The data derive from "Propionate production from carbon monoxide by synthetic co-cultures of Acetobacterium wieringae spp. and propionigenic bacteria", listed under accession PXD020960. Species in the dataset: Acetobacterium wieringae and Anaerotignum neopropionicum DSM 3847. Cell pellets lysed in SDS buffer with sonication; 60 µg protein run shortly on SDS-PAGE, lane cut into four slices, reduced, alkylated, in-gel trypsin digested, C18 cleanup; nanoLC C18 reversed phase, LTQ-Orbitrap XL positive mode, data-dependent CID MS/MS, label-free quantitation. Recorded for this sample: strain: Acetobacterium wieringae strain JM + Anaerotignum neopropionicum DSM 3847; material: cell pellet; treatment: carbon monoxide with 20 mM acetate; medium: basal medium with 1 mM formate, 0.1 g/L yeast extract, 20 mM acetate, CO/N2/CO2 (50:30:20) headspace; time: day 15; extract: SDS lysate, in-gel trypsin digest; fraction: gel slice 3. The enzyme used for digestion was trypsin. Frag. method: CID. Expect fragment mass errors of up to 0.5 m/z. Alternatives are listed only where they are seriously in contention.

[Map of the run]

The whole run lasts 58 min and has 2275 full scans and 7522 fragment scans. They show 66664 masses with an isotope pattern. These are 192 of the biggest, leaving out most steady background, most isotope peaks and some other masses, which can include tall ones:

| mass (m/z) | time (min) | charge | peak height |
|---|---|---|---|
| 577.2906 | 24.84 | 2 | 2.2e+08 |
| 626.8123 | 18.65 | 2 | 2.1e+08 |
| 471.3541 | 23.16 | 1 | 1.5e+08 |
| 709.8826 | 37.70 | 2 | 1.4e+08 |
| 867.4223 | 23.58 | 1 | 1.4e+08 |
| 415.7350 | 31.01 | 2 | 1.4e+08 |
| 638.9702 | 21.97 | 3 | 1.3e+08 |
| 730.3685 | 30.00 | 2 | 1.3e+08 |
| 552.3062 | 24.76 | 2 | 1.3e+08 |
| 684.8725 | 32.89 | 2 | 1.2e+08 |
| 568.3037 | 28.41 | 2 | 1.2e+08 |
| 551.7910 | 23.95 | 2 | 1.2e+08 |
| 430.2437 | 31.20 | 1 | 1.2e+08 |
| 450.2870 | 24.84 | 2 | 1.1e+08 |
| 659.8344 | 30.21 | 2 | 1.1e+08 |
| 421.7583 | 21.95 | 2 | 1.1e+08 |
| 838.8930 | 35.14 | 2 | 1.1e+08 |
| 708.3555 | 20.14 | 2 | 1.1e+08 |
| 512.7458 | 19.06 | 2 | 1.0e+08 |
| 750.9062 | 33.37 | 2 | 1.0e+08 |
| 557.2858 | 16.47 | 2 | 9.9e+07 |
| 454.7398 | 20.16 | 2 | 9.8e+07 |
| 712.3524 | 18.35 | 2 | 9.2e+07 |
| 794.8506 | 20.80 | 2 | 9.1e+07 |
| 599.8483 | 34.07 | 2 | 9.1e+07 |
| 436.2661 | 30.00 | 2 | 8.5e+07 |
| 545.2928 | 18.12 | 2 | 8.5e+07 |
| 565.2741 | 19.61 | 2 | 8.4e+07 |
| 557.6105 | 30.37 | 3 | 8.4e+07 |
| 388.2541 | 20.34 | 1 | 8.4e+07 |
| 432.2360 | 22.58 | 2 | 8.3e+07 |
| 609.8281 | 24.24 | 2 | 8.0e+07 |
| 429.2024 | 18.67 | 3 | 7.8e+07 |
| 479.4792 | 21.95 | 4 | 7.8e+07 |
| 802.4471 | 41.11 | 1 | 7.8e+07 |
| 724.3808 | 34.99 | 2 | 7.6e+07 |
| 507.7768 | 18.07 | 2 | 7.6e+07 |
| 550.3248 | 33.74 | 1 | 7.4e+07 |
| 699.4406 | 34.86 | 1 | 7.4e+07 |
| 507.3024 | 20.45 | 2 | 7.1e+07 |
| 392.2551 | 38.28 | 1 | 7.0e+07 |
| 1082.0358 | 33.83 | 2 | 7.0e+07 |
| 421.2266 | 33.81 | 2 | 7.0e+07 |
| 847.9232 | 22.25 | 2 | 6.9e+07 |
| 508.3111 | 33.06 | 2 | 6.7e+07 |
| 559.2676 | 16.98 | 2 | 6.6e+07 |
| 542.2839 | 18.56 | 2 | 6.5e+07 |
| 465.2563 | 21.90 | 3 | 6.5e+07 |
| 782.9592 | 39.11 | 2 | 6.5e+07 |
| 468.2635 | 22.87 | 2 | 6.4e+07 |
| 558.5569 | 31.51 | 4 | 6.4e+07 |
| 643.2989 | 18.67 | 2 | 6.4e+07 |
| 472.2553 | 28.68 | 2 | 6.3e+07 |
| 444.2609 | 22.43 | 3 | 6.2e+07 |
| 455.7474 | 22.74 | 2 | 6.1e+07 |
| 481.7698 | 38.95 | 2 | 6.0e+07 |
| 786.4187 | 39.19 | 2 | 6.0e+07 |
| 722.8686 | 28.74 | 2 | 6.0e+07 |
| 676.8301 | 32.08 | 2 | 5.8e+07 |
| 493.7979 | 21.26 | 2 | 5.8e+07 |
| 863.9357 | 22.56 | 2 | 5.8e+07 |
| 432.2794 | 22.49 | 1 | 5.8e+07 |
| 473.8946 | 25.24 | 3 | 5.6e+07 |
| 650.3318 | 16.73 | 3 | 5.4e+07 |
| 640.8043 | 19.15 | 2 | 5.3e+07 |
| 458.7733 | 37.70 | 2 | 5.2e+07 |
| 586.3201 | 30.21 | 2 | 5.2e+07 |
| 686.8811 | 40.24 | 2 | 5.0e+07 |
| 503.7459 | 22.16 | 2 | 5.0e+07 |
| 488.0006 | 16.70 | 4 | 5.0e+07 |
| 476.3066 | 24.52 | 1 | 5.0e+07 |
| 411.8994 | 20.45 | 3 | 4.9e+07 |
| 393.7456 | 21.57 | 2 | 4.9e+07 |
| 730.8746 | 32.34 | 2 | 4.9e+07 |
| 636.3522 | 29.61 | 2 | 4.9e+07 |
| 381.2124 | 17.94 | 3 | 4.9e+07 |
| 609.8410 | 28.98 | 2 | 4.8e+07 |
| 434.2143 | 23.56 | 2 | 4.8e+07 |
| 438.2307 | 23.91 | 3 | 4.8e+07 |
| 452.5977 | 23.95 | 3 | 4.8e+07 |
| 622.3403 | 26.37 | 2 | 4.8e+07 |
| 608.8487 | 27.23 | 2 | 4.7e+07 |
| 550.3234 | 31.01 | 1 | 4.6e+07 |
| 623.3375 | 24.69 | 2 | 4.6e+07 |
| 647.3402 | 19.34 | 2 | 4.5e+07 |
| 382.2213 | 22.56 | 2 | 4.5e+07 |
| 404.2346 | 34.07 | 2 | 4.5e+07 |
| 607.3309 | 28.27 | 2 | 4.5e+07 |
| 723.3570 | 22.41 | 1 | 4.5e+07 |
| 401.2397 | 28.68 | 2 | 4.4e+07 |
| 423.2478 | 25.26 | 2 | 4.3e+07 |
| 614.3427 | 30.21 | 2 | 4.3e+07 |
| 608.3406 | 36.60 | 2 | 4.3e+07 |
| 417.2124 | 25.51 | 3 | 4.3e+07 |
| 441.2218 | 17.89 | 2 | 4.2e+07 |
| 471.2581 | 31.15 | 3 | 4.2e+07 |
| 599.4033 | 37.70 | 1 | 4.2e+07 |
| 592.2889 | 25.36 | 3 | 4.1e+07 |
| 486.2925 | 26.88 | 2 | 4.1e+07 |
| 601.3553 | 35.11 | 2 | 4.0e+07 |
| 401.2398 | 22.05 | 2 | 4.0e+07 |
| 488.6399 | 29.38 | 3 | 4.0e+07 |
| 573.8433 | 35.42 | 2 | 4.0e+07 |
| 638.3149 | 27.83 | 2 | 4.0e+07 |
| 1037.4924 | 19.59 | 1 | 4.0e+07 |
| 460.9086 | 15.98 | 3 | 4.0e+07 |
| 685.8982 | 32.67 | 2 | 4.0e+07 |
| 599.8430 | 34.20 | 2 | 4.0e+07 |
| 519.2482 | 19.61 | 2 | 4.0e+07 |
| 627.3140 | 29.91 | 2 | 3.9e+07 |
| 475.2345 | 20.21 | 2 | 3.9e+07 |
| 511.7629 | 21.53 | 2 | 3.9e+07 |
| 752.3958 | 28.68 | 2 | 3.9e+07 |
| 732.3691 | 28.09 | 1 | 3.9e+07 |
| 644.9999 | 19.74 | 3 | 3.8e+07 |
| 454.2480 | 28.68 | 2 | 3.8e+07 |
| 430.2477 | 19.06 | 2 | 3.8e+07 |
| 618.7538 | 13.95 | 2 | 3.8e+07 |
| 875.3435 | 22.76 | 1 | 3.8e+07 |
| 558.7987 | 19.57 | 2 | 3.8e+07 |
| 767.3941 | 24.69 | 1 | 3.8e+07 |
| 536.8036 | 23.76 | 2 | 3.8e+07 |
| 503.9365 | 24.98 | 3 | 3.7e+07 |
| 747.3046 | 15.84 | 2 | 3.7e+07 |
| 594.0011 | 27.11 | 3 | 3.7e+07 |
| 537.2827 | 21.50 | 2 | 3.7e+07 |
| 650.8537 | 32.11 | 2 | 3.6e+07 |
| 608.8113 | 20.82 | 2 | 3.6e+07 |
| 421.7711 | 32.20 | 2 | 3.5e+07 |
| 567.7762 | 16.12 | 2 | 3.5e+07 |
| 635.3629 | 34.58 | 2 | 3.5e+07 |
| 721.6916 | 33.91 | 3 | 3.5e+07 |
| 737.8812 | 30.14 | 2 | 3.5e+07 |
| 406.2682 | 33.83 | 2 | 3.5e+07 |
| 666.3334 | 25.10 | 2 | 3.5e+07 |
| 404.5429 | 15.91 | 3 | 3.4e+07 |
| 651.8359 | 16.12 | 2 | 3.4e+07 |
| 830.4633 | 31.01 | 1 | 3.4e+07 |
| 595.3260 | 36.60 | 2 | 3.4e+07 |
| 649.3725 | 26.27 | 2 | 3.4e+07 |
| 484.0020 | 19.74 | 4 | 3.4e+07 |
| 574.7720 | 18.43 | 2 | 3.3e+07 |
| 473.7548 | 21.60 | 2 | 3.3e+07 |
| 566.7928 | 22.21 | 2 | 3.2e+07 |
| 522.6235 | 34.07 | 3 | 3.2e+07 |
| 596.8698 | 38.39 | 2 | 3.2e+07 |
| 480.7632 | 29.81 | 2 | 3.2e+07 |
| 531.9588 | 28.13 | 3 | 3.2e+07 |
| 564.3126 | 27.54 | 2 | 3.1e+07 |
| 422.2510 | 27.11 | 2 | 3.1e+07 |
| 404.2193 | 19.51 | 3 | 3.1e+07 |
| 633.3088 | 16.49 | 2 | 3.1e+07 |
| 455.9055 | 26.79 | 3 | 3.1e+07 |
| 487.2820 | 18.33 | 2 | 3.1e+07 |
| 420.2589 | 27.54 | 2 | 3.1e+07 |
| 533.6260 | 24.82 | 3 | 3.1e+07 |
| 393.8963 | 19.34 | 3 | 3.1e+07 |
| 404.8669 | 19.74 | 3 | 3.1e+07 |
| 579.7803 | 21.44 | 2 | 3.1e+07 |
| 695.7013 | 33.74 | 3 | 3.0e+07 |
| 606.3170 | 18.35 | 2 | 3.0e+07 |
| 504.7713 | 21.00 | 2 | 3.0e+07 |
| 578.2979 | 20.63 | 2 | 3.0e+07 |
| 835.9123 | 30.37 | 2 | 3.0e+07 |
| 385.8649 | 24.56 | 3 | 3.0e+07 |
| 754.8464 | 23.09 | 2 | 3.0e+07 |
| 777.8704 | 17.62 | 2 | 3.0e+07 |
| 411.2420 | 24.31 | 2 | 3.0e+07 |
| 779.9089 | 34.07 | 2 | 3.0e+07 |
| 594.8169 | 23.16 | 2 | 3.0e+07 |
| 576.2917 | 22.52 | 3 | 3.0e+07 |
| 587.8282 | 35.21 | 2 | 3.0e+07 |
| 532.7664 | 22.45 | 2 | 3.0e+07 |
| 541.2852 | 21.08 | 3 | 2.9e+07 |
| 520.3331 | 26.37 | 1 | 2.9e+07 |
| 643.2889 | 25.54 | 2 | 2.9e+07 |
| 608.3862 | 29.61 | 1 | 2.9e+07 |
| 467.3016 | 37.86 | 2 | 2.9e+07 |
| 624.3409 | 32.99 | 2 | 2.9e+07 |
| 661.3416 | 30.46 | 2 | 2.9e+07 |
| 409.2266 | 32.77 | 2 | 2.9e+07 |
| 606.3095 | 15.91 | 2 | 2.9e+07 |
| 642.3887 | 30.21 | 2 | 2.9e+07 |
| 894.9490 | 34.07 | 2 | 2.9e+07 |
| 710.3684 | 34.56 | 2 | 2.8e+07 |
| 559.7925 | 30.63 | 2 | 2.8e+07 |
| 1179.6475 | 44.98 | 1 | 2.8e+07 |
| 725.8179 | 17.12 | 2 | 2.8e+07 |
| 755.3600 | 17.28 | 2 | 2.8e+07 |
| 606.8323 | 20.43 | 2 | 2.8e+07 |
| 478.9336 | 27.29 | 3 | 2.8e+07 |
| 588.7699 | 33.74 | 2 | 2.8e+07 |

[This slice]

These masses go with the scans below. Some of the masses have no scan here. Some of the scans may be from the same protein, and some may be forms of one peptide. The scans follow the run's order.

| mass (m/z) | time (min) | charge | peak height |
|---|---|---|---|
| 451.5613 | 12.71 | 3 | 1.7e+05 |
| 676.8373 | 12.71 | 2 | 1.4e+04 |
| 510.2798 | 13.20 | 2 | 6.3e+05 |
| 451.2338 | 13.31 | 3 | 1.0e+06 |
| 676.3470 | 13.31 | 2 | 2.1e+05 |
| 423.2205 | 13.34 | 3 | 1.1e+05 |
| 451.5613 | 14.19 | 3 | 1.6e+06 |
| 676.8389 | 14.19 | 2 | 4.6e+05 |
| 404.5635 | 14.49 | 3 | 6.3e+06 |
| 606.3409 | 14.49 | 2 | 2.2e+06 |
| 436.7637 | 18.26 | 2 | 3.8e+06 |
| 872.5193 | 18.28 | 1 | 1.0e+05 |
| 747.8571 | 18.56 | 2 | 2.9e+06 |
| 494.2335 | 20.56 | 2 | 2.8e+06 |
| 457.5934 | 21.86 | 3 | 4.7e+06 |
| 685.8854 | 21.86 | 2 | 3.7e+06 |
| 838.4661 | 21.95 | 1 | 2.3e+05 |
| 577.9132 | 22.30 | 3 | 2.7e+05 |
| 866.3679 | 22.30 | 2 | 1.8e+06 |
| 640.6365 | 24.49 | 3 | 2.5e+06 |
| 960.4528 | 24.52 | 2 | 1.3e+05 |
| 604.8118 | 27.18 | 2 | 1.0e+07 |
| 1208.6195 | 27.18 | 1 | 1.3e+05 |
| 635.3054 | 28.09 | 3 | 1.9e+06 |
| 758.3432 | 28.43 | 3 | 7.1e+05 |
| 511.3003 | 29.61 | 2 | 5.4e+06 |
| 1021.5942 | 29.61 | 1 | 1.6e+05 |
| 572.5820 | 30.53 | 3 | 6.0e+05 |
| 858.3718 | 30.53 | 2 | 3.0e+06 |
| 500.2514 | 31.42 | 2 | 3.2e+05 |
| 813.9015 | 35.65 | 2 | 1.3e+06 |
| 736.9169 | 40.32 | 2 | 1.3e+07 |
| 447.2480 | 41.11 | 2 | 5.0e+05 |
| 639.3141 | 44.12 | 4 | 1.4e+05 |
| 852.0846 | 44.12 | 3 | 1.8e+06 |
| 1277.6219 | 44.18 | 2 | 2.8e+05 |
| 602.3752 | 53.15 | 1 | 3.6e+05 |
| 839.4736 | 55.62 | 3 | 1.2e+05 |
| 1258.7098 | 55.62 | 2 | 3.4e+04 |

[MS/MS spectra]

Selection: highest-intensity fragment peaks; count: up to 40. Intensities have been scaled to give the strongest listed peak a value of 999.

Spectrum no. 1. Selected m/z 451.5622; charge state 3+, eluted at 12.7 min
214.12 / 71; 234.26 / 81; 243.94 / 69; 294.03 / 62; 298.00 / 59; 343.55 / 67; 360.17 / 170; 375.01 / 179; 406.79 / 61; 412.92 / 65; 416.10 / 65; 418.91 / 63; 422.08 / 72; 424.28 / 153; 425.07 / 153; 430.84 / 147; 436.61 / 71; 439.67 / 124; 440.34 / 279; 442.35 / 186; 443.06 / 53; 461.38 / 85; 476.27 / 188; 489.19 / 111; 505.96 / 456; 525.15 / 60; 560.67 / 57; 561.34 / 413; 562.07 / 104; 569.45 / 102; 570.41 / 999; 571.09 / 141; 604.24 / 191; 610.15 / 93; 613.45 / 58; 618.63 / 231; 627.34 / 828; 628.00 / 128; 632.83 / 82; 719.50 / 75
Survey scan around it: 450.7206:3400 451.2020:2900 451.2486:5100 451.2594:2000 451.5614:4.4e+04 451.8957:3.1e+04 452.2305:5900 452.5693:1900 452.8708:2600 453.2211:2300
Ranked matches:
* VNEYKN[Deamidated]QIESK (confidence 95%)
From: YtxH domain-containing protein (ACWI_25780, A0A1F2PGU6, Acetobacterium wieringae)
Peak assignments: y2 (234.26); y4 (476.27); y5 (604.24); y6 (719.50); y6++ (360.17); y7++ (424.28); y8++ (505.96); y9++ (570.41); y10++ (627.34); b2 (214.12); b7++ (439.67); y9-H2O++ (561.34); b4-NH3 (489.19)

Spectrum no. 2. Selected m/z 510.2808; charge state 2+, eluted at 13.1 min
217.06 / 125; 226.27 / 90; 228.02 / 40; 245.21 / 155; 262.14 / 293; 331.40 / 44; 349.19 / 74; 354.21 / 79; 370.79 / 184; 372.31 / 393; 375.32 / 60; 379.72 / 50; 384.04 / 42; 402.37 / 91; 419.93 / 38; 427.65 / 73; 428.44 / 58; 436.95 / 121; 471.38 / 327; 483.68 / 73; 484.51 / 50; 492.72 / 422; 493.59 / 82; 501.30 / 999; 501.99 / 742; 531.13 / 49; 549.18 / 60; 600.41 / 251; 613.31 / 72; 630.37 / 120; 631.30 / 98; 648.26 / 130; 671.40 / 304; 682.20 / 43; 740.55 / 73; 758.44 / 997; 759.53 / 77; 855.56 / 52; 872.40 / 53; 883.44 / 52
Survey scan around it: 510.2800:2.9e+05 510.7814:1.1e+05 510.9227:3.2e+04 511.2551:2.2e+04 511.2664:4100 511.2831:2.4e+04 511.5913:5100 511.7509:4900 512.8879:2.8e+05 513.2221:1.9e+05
Ranked matches:
* FNSAEVPKK (confidence 99%)
From: Aldehyde-alcohol dehydrogenase (adhE, A0A136WFY6, Anaerotignum neopropionicum)
Peak assignments: y3 (372.31); y4 (471.38); y5 (600.41); y6 (671.40); y7 (758.44); y7++ (379.72); y8 (872.40); y8++ (436.95); b2 (262.14); b3 (349.19); b5 (549.18); b6 (648.26); y3-H2O (354.21); y7-H2O (740.55); y7-H2O++ (370.79); b2-NH3 (245.21); b6-H2O (630.37); p-H2O++ (501.30); y7 13C (759.53)

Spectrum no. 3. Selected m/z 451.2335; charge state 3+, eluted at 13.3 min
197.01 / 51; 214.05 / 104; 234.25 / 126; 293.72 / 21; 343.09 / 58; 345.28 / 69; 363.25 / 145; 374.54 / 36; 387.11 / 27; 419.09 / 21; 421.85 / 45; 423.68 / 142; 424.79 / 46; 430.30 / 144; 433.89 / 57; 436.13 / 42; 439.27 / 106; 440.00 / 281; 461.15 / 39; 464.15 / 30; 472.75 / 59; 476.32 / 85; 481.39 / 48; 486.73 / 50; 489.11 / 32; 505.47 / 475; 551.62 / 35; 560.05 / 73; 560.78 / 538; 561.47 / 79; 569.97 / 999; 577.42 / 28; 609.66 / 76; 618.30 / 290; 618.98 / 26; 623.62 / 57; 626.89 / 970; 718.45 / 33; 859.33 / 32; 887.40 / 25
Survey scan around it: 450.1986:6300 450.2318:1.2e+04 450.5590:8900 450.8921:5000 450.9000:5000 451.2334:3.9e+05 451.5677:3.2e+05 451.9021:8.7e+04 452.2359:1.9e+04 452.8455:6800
Relative to scan 1, the neutral mass is about 0.99 Da lighter. The peaks in common include that scan's b2, y2, y4, y8++, y9++ and y10++.
Ranked matches:
* VNEYKNQIESK (confidence 99%)
From: YtxH domain-containing protein (ACWI_25780, A0A1F2PGU6, Acetobacterium wieringae)
Peak assignments: y2 (234.25); y3 (363.25); y4 (476.32); y6 (718.45); y7++ (423.68); y8++ (505.47); y9++ (569.97); y10++ (626.89); b2 (214.05); b3 (343.09); b9++ (560.05); y3-H2O (345.28); y9-H2O++ (560.78); y10-NH3++ or y10-H2O++ (618.30)

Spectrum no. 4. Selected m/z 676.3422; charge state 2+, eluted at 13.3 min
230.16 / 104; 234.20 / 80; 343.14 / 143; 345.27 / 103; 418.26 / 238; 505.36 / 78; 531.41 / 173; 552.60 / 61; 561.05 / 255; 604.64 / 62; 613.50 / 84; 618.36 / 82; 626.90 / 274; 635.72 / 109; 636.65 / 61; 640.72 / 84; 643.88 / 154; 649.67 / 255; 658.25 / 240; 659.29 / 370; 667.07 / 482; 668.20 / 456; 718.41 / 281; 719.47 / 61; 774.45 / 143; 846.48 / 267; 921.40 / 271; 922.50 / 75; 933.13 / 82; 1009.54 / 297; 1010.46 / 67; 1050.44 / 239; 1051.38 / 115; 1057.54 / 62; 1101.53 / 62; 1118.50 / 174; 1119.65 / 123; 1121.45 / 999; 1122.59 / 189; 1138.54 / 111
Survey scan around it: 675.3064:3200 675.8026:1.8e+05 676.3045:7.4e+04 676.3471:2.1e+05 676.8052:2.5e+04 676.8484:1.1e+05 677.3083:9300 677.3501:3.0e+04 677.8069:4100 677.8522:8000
The same neutral mass as scan 3, at another charge and at about the same time. Shared peaks include scan 3's b3, y2, y6, y8++ and y10++.
Ranked matches:
* VNEYKNQIESK (confidence 90%)
From: YtxH domain-containing protein (ACWI_25780, A0A1F2PGU6, Acetobacterium wieringae)
Peak assignments: y2 (234.20); y6 (718.41); y7 (846.48); y8 (1009.54); y8++ (505.36); y9 (1138.54); y10++ (626.90); b3 (343.14); b9 (1118.50); y9-NH3 (1121.45); b9-NH3 (1101.53); p-H2O++ (667.07); y6 13C (719.47); y8 13C (1010.46); b9 13C (1119.65); y9-NH3 13C (1122.59)

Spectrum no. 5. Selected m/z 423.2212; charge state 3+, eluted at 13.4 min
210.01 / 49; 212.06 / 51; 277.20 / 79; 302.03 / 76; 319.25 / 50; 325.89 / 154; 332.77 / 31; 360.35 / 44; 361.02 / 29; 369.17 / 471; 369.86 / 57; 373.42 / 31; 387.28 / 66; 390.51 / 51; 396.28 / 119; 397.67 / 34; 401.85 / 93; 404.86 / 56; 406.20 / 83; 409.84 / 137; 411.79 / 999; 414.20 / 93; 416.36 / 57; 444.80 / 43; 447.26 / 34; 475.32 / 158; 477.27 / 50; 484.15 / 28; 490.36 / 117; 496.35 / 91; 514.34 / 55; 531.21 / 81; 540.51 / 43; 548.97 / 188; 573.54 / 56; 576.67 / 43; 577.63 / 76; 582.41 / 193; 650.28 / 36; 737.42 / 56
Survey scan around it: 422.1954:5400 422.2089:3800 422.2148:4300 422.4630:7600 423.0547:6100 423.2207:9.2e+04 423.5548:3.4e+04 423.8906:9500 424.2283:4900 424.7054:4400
Ranked matches:
* NGM[Oxidation]IVSPHPTAK (confidence 99%)
From: Aldehyde-alcohol dehydrogenase (adhE, A0A136WFY6, Anaerotignum neopropionicum)
Peak assignments: y4 (416.36); y6 (650.28); y6++ (325.89); y7 (737.42); y7++ (369.17); y10++ (548.97); b5 (531.21); y8-H2O++ (409.84); b4-H2O (414.20); b5-NH3 (514.34); y9++ or b9++ (475.32)

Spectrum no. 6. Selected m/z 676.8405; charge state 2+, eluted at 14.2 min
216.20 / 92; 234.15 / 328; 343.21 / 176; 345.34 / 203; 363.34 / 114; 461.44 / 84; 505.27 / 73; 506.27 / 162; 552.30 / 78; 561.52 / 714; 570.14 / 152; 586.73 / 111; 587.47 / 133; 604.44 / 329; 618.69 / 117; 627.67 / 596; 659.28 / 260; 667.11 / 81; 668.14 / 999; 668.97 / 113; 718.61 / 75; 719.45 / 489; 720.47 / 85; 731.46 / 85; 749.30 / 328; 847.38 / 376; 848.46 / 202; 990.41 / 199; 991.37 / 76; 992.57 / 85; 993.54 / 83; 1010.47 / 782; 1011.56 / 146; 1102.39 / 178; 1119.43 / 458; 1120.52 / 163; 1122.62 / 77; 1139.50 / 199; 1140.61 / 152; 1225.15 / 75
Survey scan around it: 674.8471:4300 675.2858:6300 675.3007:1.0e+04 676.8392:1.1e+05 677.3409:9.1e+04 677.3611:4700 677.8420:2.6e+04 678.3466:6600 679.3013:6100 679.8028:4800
Same neutral mass as scan 1, in a different charge state, but 2 min later. The peaks in common include scan 1's y2, y5, y6, y9++ and y10++.
Ranked matches:
* VNEYKN[Deamidated]QIESK (confidence 99%)
From: YtxH domain-containing protein (ACWI_25780, A0A1F2PGU6, Acetobacterium wieringae)
Peak assignments: y2 (234.15); y3 (363.34); y5 (604.44); y6 (719.45); y7 (847.38); y8 (1010.47); y9 (1139.50); y9++ (570.14); y10++ (627.67); b3 (343.21); b4 (506.27); b6 (749.30); b8 (990.41); b9 (1119.43); y2-H2O (216.20); y8-H2O (992.57); y9-NH3 (1122.62); b6-H2O (731.46); b9-NH3 (1102.39); p-H2O++ (668.14); y6 13C (720.47); y7 13C (848.46); b8 13C (991.37); y8 13C (1011.56); b9 13C (1120.52); y9 13C (1140.61)

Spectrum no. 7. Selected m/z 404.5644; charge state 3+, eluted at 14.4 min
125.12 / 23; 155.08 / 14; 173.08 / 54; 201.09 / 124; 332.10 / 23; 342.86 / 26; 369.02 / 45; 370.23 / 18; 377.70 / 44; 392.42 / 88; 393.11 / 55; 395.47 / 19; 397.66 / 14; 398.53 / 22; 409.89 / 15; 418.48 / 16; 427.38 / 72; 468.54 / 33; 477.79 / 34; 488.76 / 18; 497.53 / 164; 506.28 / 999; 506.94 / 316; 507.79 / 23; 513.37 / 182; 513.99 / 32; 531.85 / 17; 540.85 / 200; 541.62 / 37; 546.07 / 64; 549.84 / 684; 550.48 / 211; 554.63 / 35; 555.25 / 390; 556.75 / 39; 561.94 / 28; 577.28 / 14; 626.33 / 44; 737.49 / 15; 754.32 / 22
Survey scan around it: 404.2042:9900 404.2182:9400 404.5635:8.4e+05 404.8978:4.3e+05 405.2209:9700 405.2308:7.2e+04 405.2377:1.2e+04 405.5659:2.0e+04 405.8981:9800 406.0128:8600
Ranked matches:
* LSGTVQSAHIAK (confidence 99%)
From: DegV domain-containing protein (CLNEO_20180, A0A136WE38, Anaerotignum neopropionicum)
Peak assignments: y6 (626.33); y7 (754.32); y7++ (377.70); y8++ (427.38); y9++ (477.79); y10++ (506.28); y11++ (549.84); b2 (201.09); y11-H2O++ (540.85); a2 (173.08); y10-H2O++ or b10++ (497.53)

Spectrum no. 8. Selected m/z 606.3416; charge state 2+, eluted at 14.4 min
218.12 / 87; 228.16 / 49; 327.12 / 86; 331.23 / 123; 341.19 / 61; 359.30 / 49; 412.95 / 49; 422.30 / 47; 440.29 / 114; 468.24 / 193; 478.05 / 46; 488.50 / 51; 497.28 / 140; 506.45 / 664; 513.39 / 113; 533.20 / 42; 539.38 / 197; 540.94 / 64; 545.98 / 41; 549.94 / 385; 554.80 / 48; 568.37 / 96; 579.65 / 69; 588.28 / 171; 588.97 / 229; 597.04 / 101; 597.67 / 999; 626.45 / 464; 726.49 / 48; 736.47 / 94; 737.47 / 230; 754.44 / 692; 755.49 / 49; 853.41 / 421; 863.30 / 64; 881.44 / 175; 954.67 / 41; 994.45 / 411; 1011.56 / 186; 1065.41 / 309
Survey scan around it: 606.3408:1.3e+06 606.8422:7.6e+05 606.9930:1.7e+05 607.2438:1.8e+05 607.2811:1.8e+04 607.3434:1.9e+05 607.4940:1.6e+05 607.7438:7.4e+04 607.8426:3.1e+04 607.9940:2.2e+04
The same neutral mass as scan 7, in a different charge state and at about the same time. Shared peaks include that scan's y6, y7, y9++, y10++ and y11++.
Ranked matches:
* LSGTVQSAHIAK (confidence 99%)
From: DegV domain-containing protein (CLNEO_20180, A0A136WE38, Anaerotignum neopropionicum)
Peak assignments: y2 (218.12); y3 (331.23); y4 (468.24); y5 (539.38); y6 (626.45); y7 (754.44); y8 (853.41); y9 (954.67); y9++ (478.05); y10 (1011.56); y10++ (506.45); y11++ (549.94); b4 (359.30); b9 (881.44); b10 (994.45); y7-H2O (736.47); y7-NH3 (737.47); y10-H2O++ (497.28); y11-H2O++ (540.94); b4-H2O (341.19); b5-H2O (440.29); b6-H2O (568.37); b8-H2O (726.49); b9-H2O (863.30); p-H2O++ (597.67); y7 13C (755.49)

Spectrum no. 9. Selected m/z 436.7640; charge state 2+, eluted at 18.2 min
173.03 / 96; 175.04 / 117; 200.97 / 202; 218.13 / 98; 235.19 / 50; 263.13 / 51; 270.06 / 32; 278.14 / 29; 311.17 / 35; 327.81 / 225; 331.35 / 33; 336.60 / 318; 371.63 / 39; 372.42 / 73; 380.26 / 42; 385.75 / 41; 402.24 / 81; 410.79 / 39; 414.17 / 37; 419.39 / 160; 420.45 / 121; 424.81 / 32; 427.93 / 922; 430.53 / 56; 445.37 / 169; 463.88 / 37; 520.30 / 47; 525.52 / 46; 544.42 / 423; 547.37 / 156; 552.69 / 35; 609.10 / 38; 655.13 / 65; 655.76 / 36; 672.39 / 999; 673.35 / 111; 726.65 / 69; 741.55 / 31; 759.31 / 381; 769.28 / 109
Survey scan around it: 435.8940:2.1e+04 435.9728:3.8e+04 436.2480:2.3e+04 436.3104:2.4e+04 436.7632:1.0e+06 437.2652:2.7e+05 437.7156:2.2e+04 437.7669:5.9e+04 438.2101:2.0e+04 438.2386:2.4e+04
Ranked matches:
* LSQVNLAK (confidence 99%)
From: Helix-turn-helix transcriptional regulator (FXB42_07010, A0A5D0WNR8, Acetobacterium wieringae)
Peak assignments: y2 (218.13); y3 (331.35); y4 (445.37); y5 (544.42); y6 (672.39); y6++ (336.60); y7 (759.31); y7++ (380.26); b2 (200.97); y7-H2O (741.55); b3-H2O (311.17); a2 (173.03); p-H2O++ (427.93); y6 13C (673.35)

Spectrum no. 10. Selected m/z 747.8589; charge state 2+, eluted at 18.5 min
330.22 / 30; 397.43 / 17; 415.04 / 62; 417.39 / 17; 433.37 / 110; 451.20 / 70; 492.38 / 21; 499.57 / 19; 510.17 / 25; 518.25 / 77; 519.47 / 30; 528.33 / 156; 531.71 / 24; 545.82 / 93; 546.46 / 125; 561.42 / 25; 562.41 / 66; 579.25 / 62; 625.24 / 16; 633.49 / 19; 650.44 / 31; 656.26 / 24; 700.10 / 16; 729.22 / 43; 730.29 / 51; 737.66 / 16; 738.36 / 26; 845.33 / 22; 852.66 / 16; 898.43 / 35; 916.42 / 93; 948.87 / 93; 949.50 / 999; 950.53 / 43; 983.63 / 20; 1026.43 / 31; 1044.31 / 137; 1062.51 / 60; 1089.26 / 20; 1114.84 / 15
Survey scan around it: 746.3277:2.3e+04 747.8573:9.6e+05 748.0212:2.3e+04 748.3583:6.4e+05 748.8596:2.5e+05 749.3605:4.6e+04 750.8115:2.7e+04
Ranked matches:
* TDSEIPTTAQPTPH (confidence 90%)
From: DegV domain-containing protein (CLNEO_20180, A0A136WE38, Anaerotignum neopropionicum)
Peak assignments: y4 (451.20); y5 (579.25); y6 (650.44); y9 (949.50); y10 (1062.51); y10++ (531.71); b5 (546.46); b8 (845.33); b9 (916.42); b10 (1044.31); b4-H2O (415.04); b5-H2O (528.33); b6-H2O (625.24); b9-H2O (898.43); b10-H2O (1026.43); a5 (518.25); b4 or y4-H2O (433.37); y9 13C (950.53)

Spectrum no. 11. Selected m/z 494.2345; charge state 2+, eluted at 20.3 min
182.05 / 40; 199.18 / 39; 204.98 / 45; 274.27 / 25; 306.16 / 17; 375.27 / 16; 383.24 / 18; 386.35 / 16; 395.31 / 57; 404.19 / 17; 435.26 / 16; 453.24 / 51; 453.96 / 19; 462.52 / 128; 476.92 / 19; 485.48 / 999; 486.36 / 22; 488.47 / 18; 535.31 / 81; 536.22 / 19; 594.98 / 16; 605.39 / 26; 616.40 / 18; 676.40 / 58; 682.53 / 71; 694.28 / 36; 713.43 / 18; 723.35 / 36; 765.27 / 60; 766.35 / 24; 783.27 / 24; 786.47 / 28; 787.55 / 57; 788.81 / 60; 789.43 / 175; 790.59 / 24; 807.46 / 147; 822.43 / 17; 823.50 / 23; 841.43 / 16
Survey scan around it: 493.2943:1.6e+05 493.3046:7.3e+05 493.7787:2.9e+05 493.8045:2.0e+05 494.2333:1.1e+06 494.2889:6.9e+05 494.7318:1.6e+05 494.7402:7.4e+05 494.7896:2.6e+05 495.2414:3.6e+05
Ranked matches:
* M[Oxidation]GTFPQYK (confidence 95%)
From: Aldehyde-alcohol dehydrogenase (adhE, A0A136WFY6, Anaerotignum neopropionicum)
Peak assignments: y4 (535.31); y5 (682.53); y6 (783.27); b2 (204.98); b4 (453.24); y6-H2O (765.27); p-H2O++ (485.48); y4 13C (536.22)

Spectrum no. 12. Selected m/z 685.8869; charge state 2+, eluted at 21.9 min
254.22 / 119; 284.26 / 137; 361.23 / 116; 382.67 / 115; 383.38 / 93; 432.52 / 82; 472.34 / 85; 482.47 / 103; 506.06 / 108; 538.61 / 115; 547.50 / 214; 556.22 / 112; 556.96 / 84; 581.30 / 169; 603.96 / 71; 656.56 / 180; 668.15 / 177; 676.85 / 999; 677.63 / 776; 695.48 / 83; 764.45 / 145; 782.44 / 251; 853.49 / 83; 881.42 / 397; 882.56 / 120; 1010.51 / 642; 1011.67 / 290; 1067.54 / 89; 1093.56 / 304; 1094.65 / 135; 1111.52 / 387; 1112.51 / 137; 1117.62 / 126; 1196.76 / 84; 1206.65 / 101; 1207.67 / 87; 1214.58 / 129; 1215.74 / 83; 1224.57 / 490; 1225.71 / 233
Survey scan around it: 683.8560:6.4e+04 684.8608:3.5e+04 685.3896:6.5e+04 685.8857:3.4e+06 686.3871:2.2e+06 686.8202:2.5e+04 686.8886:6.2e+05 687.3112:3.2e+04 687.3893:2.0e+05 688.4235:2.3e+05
Ranked matches:
* RPEVVNSVETLK (confidence 99%)
From: Aldehyde-alcohol dehydrogenase (adhE, A0A136WFY6, Anaerotignum neopropionicum)
Peak assignments: y3 (361.23); y10 (1117.62); y11 (1214.58); b2 (254.22); b5 (581.30); b6 (695.48); b7 (782.44); b8 (881.42); b9 (1010.51); b10 (1111.52); b11 (1224.57); y4-H2O (472.34); b7-H2O (764.45); b10-H2O (1093.56); b11-H2O (1206.65); b11-H2O++ (603.96); a8 (853.49); p-H2O++ (676.85); b8 13C (882.56); b9 13C (1011.67); b10-H2O 13C (1094.65); b10 13C (1112.51); b11-H2O 13C (1207.67); y11 13C (1215.74); b11 13C (1225.71)

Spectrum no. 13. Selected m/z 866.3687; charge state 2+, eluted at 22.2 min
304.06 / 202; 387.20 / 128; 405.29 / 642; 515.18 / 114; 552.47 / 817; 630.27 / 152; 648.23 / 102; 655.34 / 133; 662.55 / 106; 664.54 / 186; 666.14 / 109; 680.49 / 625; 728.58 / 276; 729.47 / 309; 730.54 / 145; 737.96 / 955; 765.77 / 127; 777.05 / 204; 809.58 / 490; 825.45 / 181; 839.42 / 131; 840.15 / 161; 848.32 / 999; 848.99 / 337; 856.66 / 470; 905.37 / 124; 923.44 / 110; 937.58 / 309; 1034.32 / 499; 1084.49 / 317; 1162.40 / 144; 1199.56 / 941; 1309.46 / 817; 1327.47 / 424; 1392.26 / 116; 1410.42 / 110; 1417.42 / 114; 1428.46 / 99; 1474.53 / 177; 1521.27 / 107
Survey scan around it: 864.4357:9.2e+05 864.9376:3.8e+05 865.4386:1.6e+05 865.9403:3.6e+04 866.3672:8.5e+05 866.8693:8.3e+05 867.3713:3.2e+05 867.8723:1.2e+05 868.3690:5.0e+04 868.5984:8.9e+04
Ranked matches:
* EQFQDM[Oxidation]QEQFTER (confidence 99%)
From: YtxH domain-containing protein (ACWI_25780, A0A1F2PGU6, Acetobacterium wieringae)
Peak assignments: y2 (304.06); y4 (552.47); y5 (680.49); y6 (809.58); y7 (937.58); y8 (1084.49); y9 (1199.56); y10++ (664.54); y11 (1474.53); y11++ (737.96); b5 (648.23); b7 (923.44); b11 (1428.46); y10-H2O++ (655.34); b4-H2O (515.18); b5-H2O (630.27); b7-H2O (905.37); b9-H2O (1162.40); b3-H2O or y3-H2O (387.20); y3 or b3 (405.29); y10 or b10 (1327.47)

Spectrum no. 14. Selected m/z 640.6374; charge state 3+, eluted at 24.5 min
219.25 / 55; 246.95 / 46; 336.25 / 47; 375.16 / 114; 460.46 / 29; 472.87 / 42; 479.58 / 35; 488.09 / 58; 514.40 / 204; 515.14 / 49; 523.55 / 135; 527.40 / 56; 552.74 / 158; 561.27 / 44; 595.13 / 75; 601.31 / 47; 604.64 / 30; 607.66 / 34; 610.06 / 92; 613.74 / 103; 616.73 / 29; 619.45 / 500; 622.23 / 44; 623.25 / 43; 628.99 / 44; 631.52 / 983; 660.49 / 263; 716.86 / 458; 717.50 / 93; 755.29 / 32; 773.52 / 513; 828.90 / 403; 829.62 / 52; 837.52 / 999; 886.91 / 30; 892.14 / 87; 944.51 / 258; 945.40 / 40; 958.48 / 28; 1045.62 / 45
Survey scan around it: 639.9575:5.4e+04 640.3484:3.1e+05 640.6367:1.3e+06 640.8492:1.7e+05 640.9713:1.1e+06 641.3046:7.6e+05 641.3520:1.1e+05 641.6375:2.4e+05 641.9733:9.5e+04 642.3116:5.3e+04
Ranked matches:
* M[Oxidation]VQIITDSTC[Carbamidomethyl]DISHQR (confidence 99%)
From: DegV domain-containing protein (CLNEO_20180, A0A136WE38, Anaerotignum neopropionicum)
Peak assignments: y4 (527.40); y6 (755.29); y10++ (610.06); y11++ (660.49); y12++ (716.86); y13++ (773.52); y14++ (837.52); y15++ (886.91); b2 (246.95); b3 (375.16); b4 (488.09); b5 (601.31); y5-H2O (622.23); y9++ or y14-H2O+++ (552.74)

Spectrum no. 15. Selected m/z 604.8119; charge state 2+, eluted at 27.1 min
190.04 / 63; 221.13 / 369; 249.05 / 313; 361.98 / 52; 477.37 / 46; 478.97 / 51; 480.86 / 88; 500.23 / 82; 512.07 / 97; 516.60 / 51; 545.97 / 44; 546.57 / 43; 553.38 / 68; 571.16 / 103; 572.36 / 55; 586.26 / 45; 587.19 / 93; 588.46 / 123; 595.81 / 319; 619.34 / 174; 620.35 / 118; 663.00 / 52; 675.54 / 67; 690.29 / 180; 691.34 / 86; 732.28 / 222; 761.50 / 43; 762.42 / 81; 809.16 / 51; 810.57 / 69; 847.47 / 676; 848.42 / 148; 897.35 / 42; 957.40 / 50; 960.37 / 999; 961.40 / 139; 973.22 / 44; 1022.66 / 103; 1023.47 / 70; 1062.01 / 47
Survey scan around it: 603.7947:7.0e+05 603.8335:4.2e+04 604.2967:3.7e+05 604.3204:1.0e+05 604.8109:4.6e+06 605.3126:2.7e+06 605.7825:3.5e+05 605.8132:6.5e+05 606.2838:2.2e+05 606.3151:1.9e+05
Ranked matches:
* TFIDGENLTAK (confidence 99%)
From: DegV domain-containing protein (CLNEO_20180, A0A136WE38, Anaerotignum neopropionicum)
Peak assignments: y7 (732.28); y8 (847.47); y9 (960.37); y9++ (480.86); b2 (249.05); b3 (361.98); b4 (477.37); b9-H2O (973.22); a2 (221.13); p-H2O++ (595.81); y8 13C (848.42); y9 13C (961.40)

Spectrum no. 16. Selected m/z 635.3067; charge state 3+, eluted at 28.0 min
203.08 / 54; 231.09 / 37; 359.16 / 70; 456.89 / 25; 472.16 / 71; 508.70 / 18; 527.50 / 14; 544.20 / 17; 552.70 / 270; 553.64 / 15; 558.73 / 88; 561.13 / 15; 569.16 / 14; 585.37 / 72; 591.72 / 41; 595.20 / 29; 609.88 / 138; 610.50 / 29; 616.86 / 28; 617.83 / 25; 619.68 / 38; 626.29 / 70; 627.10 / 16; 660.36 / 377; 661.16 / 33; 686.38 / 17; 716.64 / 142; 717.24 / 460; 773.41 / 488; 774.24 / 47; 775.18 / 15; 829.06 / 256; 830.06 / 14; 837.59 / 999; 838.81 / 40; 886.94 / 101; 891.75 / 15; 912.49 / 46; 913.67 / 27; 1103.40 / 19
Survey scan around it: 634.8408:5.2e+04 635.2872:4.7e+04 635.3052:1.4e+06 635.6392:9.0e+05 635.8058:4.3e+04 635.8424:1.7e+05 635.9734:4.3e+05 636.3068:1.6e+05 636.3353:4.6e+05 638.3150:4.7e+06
Compared with scan 14, this peptide measures about 15.99 Da lighter. The peaks in common include that scan's y10++, y11++, y12++, y13++, y14++ and y15++. Moved by the same mass: scan 14's b2 to 231.09, b3 to 359.16, b4 to 472.16, b5 to 585.37.
Ranked matches:
* MVQIITDSTC[Carbamidomethyl]DISHQR (confidence 99%)
From: DegV domain-containing protein (CLNEO_20180, A0A136WE38, Anaerotignum neopropionicum)
Peak assignments: y9 (1103.40); y10++ (609.88); y11++ (660.36); y12++ (717.24); y13++ (773.41); y14++ (837.59); y14+++ (558.73); y15++ (886.94); y15+++ (591.72); b2 (231.09); b3 (359.16); b4 (472.16); b5 (585.37); b6 (686.38); a2 (203.08); y9++ or y14-H2O+++ (552.70)

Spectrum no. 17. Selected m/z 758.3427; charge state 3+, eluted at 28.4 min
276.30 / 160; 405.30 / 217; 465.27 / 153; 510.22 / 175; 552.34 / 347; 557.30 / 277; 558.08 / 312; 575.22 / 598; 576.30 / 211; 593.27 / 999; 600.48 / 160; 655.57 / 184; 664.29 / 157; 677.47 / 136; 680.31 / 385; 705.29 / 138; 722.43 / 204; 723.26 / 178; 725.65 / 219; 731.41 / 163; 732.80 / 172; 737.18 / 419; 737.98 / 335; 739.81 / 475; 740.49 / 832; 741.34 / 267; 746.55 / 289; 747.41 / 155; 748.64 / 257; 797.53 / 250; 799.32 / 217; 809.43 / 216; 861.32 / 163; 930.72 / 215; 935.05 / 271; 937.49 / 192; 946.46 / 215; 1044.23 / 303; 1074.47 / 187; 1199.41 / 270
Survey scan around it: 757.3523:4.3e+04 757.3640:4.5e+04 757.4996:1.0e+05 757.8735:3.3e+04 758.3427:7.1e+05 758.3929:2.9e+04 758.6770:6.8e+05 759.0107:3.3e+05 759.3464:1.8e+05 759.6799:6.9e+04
Compared with scan 13, the neutral mass is about 541.28 Da heavier. Recurring here: that scan's y4, y5, y6, y7, y9 and y10++.
Ranked matches:
* GENLKEQFQDM[Oxidation]QEQFTER (confidence 99%)
From: YtxH domain-containing protein (ACWI_25780, A0A1F2PGU6, Acetobacterium wieringae)
Peak assignments: y3 (405.30); y4 (552.34); y5 (680.31); y6 (809.43); y7 (937.49); y9 (1199.41); y9++ (600.48); y10++ (664.29); y14++ (930.72); y16++ (1044.23); y17+++ (739.81); b7 (799.32); b8 (946.46); b9 (1074.47); b12++ (732.80); b13++ (797.53); b14++ (861.32); b15++ (935.05)

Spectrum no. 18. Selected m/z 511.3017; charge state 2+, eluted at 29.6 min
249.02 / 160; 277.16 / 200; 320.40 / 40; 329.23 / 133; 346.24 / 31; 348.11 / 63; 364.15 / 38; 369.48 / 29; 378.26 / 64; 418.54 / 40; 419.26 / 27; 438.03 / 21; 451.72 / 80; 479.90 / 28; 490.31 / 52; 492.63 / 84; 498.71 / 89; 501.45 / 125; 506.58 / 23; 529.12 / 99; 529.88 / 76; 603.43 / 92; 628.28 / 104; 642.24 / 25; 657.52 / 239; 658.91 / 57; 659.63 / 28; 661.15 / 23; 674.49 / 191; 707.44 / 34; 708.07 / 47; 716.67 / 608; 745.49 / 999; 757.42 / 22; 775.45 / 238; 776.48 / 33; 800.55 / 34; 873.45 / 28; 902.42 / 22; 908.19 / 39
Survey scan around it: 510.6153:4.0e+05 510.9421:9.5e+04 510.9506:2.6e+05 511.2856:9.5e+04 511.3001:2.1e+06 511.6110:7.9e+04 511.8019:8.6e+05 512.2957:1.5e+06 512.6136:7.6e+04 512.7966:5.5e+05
Ranked matches:
* IYAAIETLK (confidence 99%)
From: DegV domain-containing protein (CLNEO_20180, A0A136WE38, Anaerotignum neopropionicum)
Peak assignments: y4 (490.31); y5 (603.43); y6 (674.49); y7 (745.49); b2 (277.16); b3 (348.11); b4 (419.26)

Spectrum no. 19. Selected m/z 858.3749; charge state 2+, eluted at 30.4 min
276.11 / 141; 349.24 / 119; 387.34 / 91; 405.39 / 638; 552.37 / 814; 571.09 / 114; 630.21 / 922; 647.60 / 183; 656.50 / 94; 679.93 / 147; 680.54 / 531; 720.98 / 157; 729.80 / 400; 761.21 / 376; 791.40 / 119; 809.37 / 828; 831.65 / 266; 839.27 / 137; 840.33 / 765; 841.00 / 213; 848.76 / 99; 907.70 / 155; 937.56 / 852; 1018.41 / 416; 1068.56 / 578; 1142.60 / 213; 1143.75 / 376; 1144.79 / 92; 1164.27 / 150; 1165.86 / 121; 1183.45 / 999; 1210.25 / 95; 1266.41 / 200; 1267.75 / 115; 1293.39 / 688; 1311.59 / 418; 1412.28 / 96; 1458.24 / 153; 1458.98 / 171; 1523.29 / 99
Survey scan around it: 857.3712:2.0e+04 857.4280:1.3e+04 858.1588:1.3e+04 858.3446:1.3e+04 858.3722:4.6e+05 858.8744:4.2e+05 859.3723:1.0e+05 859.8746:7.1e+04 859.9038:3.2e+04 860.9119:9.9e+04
Relative to scan 13, the neutral mass is about 15.99 Da lighter. Shared peaks include scan 13's y4, y5, y6 and y7. Moved by the same mass, divided by the ion's charge: that scan's y8 to 1068.56, y9 to 1183.45, y10++ to 656.50, y11 to 1458.98, y11++ to 729.80.
Ranked matches:
* EQFQDMQEQFTER (confidence 99%)
From: YtxH domain-containing protein (ACWI_25780, A0A1F2PGU6, Acetobacterium wieringae)
Peak assignments: y4 (552.37); y5 (680.54); y6 (809.37); y7 (937.56); y8 (1068.56); y9 (1183.45); y10 (1311.59); y10++ (656.50); y11 (1458.98); y11++ (729.80); y6-H2O (791.40); y10-H2O++ (647.60); y11-H2O++ (720.98); b5-H2O (630.21); b8-H2O (1018.41); b3-H2O or y3-H2O (387.34); y3 or b3 (405.39)

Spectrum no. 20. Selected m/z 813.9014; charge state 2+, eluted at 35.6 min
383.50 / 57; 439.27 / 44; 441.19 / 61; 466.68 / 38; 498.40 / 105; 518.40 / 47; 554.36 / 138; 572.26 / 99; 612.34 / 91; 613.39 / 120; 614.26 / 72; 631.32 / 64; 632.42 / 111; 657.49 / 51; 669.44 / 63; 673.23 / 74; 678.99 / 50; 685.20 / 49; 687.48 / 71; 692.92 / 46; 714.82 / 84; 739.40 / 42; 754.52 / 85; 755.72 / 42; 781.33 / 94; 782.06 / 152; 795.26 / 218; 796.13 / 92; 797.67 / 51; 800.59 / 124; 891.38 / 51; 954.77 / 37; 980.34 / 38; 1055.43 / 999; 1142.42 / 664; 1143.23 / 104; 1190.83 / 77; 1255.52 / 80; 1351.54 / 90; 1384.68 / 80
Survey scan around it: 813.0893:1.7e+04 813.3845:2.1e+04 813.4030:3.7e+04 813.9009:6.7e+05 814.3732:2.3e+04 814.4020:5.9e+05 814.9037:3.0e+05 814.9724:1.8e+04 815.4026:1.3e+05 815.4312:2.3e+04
Ranked matches:
* ELEISPSAITM[Oxidation]YEK (confidence 99%)
From: Helix-turn-helix transcriptional regulator (FXB42_07010, A0A5D0WNR8, Acetobacterium wieringae)
Peak assignments: y3 (439.27); y5 (687.48); y6 (800.59); y9 (1055.43); y10 (1142.42); y11 (1255.52); y12 (1384.68); y12++ (692.92); b5 (572.26); b6 (669.44); b12 (1351.54); b5-H2O (554.36); y10 13C (1143.23)

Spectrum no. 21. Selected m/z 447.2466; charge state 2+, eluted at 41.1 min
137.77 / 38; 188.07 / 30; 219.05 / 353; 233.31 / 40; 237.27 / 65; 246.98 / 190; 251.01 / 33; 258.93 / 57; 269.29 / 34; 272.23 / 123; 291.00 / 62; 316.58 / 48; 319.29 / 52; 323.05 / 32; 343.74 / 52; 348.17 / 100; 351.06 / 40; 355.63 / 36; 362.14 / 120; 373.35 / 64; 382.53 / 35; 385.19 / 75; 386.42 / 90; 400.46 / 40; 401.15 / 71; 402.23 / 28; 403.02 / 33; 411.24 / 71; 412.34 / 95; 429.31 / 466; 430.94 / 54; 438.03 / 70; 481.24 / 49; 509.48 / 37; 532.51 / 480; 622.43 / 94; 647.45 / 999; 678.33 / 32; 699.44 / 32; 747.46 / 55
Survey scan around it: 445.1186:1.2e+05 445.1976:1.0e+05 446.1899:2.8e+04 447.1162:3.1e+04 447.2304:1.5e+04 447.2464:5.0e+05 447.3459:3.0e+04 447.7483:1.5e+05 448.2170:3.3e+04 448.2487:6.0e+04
Ranked matches:
* VFDFLPR (confidence 95%)
From: Aldehyde-alcohol dehydrogenase (adhE, A0A136WFY6, Anaerotignum neopropionicum)
Peak assignments: y2 (272.23); y3 (385.19); y4 (532.51); y5 (647.45); b2 (246.98); b3 (362.14); b4 (509.48); b5 (622.43); a2 (219.05)

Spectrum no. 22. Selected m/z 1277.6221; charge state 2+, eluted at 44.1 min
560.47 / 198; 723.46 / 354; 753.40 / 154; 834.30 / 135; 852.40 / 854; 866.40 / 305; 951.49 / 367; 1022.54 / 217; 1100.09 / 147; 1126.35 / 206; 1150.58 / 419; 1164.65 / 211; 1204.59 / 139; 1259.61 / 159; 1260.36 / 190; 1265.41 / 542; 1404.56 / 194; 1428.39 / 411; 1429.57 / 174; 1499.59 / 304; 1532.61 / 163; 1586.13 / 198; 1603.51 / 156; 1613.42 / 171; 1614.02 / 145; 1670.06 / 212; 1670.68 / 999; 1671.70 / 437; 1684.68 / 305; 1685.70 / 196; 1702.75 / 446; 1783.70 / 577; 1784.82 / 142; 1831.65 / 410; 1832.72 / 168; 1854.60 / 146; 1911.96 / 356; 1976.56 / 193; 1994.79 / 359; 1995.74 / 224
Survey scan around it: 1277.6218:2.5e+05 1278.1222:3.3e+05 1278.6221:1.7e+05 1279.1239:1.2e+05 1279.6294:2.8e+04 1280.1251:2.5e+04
Ranked matches:
* LIEGTEGALGNAYDQAVEYGENLK (confidence 99%)
From: YtxH domain-containing protein (ACWI_25780, A0A1F2PGU6, Acetobacterium wieringae)
Peak assignments: y5 (560.47); y6 (723.46); y7 (852.40); y8 (951.49); y9 (1022.54); y10 (1150.58); y11 (1265.41); y12 (1428.39); y13 (1499.59); y14 (1613.42); y15 (1670.68); y16 (1783.70); y17 (1854.60); y18 (1911.96); y21++ (1100.09); y22++ (1164.65); b12 (1126.35); b14 (1404.56); b15 (1532.61); b16 (1603.51); b17 (1702.75); b18 (1831.65); b19 (1994.79); y7-H2O (834.30); b8-H2O (753.40); b9-H2O (866.40); b17-H2O (1684.68); y12 13C (1429.57); y15 13C (1671.70); y16 13C (1784.82); b18 13C (1832.72); b19 13C (1995.74)

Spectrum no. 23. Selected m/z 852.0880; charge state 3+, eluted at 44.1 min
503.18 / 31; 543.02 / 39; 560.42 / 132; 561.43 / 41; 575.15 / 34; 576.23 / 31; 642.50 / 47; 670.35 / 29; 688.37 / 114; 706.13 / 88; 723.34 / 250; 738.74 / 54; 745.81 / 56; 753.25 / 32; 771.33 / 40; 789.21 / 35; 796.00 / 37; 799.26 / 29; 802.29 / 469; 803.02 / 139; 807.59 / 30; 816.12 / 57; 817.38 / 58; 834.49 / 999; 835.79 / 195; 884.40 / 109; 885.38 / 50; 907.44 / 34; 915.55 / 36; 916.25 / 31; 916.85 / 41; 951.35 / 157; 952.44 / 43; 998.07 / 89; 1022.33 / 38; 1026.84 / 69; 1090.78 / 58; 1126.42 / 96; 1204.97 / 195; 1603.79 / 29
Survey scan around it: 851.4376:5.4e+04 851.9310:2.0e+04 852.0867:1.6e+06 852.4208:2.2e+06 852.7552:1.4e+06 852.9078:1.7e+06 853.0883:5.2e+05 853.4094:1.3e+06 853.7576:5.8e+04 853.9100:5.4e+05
Same neutral mass as scan 22, in a different charge state and at about the same time. The peaks in common include scan 22's b12, b16, y5, y6, y8 and y9.
Ranked matches:
* LIEGTEGALGNAYDQAVEYGENLK (confidence 90%)
From: YtxH domain-containing protein (ACWI_25780, A0A1F2PGU6, Acetobacterium wieringae)
Peak assignments: y4 (503.18); y5 (560.42); y6 (723.34); y8 (951.35); y9 (1022.33); y14++ (807.59); y15++ (835.79); b8 (771.33); b9 (884.40); b12 (1126.42); b16 (1603.79); b16++ (802.29); b19++ (998.07); b23++ (1204.97); y7-H2O (834.49); b8-H2O (753.25); b18-H2O++ (907.44); y5 13C (561.43); b9 13C (885.38); y8 13C (952.44)

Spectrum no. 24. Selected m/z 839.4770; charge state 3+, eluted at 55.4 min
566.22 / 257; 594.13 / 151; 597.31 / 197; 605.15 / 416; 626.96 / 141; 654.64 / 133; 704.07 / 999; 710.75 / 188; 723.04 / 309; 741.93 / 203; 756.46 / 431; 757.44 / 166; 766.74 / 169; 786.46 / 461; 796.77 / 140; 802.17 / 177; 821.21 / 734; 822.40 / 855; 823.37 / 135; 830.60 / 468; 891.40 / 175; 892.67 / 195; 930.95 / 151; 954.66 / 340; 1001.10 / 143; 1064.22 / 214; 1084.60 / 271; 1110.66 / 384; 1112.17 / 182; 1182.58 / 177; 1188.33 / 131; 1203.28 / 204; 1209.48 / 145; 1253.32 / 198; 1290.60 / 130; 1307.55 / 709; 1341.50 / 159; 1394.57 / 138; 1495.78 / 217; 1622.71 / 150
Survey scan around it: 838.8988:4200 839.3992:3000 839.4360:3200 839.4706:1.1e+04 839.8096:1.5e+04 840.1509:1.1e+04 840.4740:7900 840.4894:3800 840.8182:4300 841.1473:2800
Ranked matches:
* IFEPIGVIAAVVPTTNPTSTTIFK (confidence 90%)
From: Aldehyde-alcohol dehydrogenase (adhE, A0A136WFY6, Anaerotignum neopropionicum)
Peak assignments: y12 (1307.55); y12++ (654.64); y13++ (704.07); y18++ (930.95); y21++ (1064.22); b7 (756.46); b11 (1110.66); b12 (1209.48); b12++ (605.15); b16 (1622.71); b19++ (954.66); b22++ (1112.17); b7 13C (757.44)

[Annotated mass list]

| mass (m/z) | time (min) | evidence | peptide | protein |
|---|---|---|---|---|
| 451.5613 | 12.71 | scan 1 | VNEYKN[Deamidated]QIESK | YtxH domain-containing protein (A0A1F2PGU6) |
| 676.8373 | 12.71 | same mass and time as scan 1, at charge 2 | VNEYKN[Deamidated]QIESK | YtxH domain-containing protein (A0A1F2PGU6) |
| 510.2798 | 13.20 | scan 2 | FNSAEVPKK | adhE |
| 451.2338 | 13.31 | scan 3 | VNEYKNQIESK | YtxH domain-containing protein (A0A1F2PGU6) |
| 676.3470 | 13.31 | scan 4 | VNEYKNQIESK | YtxH domain-containing protein (A0A1F2PGU6) |
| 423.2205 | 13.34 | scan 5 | NGM[Oxidation]IVSPHPTAK | adhE |
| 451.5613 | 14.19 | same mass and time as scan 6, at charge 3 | VNEYKN[Deamidated]QIESK | YtxH domain-containing protein (A0A1F2PGU6) |
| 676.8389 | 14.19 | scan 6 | VNEYKN[Deamidated]QIESK | YtxH domain-containing protein (A0A1F2PGU6) |
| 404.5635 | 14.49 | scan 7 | LSGTVQSAHIAK | DegV domain-containing protein (A0A136WE38) |
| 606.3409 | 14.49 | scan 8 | LSGTVQSAHIAK | DegV domain-containing protein (A0A136WE38) |
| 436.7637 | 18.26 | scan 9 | LSQVNLAK | Helix-turn-helix transcriptional regulator (A0A5D0WNR8) |
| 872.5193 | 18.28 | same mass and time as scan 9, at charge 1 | LSQVNLAK | Helix-turn-helix transcriptional regulator (A0A5D0WNR8) |
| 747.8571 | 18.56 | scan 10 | TDSEIPTTAQPTPH | DegV domain-containing protein (A0A136WE38) |
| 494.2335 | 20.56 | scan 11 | M[Oxidation]GTFPQYK | adhE |
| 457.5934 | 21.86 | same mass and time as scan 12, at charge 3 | RPEVVNSVETLK | adhE |
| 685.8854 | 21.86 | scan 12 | RPEVVNSVETLK | adhE |
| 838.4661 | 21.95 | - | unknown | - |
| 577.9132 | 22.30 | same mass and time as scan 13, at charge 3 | EQFQDM[Oxidation]QEQFTER | YtxH domain-containing protein (A0A1F2PGU6) |
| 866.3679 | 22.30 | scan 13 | EQFQDM[Oxidation]QEQFTER | YtxH domain-containing protein (A0A1F2PGU6) |
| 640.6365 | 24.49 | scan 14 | M[Oxidation]VQIITDSTC[Carbamidomethyl]DISHQR | DegV domain-containing protein (A0A136WE38) |
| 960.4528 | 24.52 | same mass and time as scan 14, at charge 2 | M[Oxidation]VQIITDSTC[Carbamidomethyl]DISHQR | DegV domain-containing protein (A0A136WE38) |
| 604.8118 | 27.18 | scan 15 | TFIDGENLTAK | DegV domain-containing protein (A0A136WE38) |
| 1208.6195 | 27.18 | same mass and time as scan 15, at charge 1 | TFIDGENLTAK | DegV domain-containing protein (A0A136WE38) |
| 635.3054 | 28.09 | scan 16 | MVQIITDSTC[Carbamidomethyl]DISHQR | DegV domain-containing protein (A0A136WE38) |
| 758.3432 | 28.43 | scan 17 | GENLKEQFQDM[Oxidation]QEQFTER | YtxH domain-containing protein (A0A1F2PGU6) |
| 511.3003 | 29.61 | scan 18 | IYAAIETLK | DegV domain-containing protein (A0A136WE38) |
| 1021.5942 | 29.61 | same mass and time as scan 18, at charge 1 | IYAAIETLK | DegV domain-containing protein (A0A136WE38) |
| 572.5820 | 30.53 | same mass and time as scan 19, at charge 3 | EQFQDMQEQFTER | YtxH domain-containing protein (A0A1F2PGU6) |
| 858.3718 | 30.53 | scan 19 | EQFQDMQEQFTER | YtxH domain-containing protein (A0A1F2PGU6) |
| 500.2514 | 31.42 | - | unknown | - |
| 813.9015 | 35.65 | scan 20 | ELEISPSAITM[Oxidation]YEK | Helix-turn-helix transcriptional regulator (A0A5D0WNR8) |
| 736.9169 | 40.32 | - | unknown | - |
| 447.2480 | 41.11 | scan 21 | VFDFLPR | adhE |
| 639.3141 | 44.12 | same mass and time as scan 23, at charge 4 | LIEGTEGALGNAYDQAVEYGENLK | YtxH domain-containing protein (A0A1F2PGU6) |
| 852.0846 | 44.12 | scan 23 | LIEGTEGALGNAYDQAVEYGENLK | YtxH domain-containing protein (A0A1F2PGU6) |
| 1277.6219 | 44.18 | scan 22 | LIEGTEGALGNAYDQAVEYGENLK | YtxH domain-containing protein (A0A1F2PGU6) |
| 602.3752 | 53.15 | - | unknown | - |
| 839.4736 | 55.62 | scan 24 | IFEPIGVIAAVVPTTNPTSTTIFK | adhE |
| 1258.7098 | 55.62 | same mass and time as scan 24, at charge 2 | IFEPIGVIAAVVPTTNPTSTTIFK | adhE |

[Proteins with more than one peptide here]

- Scans 1, 3, 4, 6, 13, 17, 19, 22 and 23: 4 peptides of YtxH domain-containing protein (ACWI_25780, A0A1F2PGU6, Acetobacterium wieringae). These scans cover residues 38-85 of its 125 residues.
- Scans 2, 5, 11, 12, 21 and 24: 6 peptides of Aldehyde-alcohol dehydrogenase (adhE, A0A136WFY6, Anaerotignum neopropionicum). These scans cover residues 15-26, 116-139, 148-159, 699-705 and 768-784 of its 880 residues.
- Scans 7, 8, 10, 14, 15, 16 and 18: 5 peptides of DegV domain-containing protein (CLNEO_20180, A0A136WE38, Anaerotignum neopropionicum). These scans cover residues 1-16, 35-45, 53-66, 91-102 and 155-163 of its 279 residues.
- Scans 9 and 20: 2 peptides of Helix-turn-helix transcriptional regulator (FXB42_07010, A0A5D0WNR8, Acetobacterium wieringae). These scans cover residues 17-38 of its 153 residues.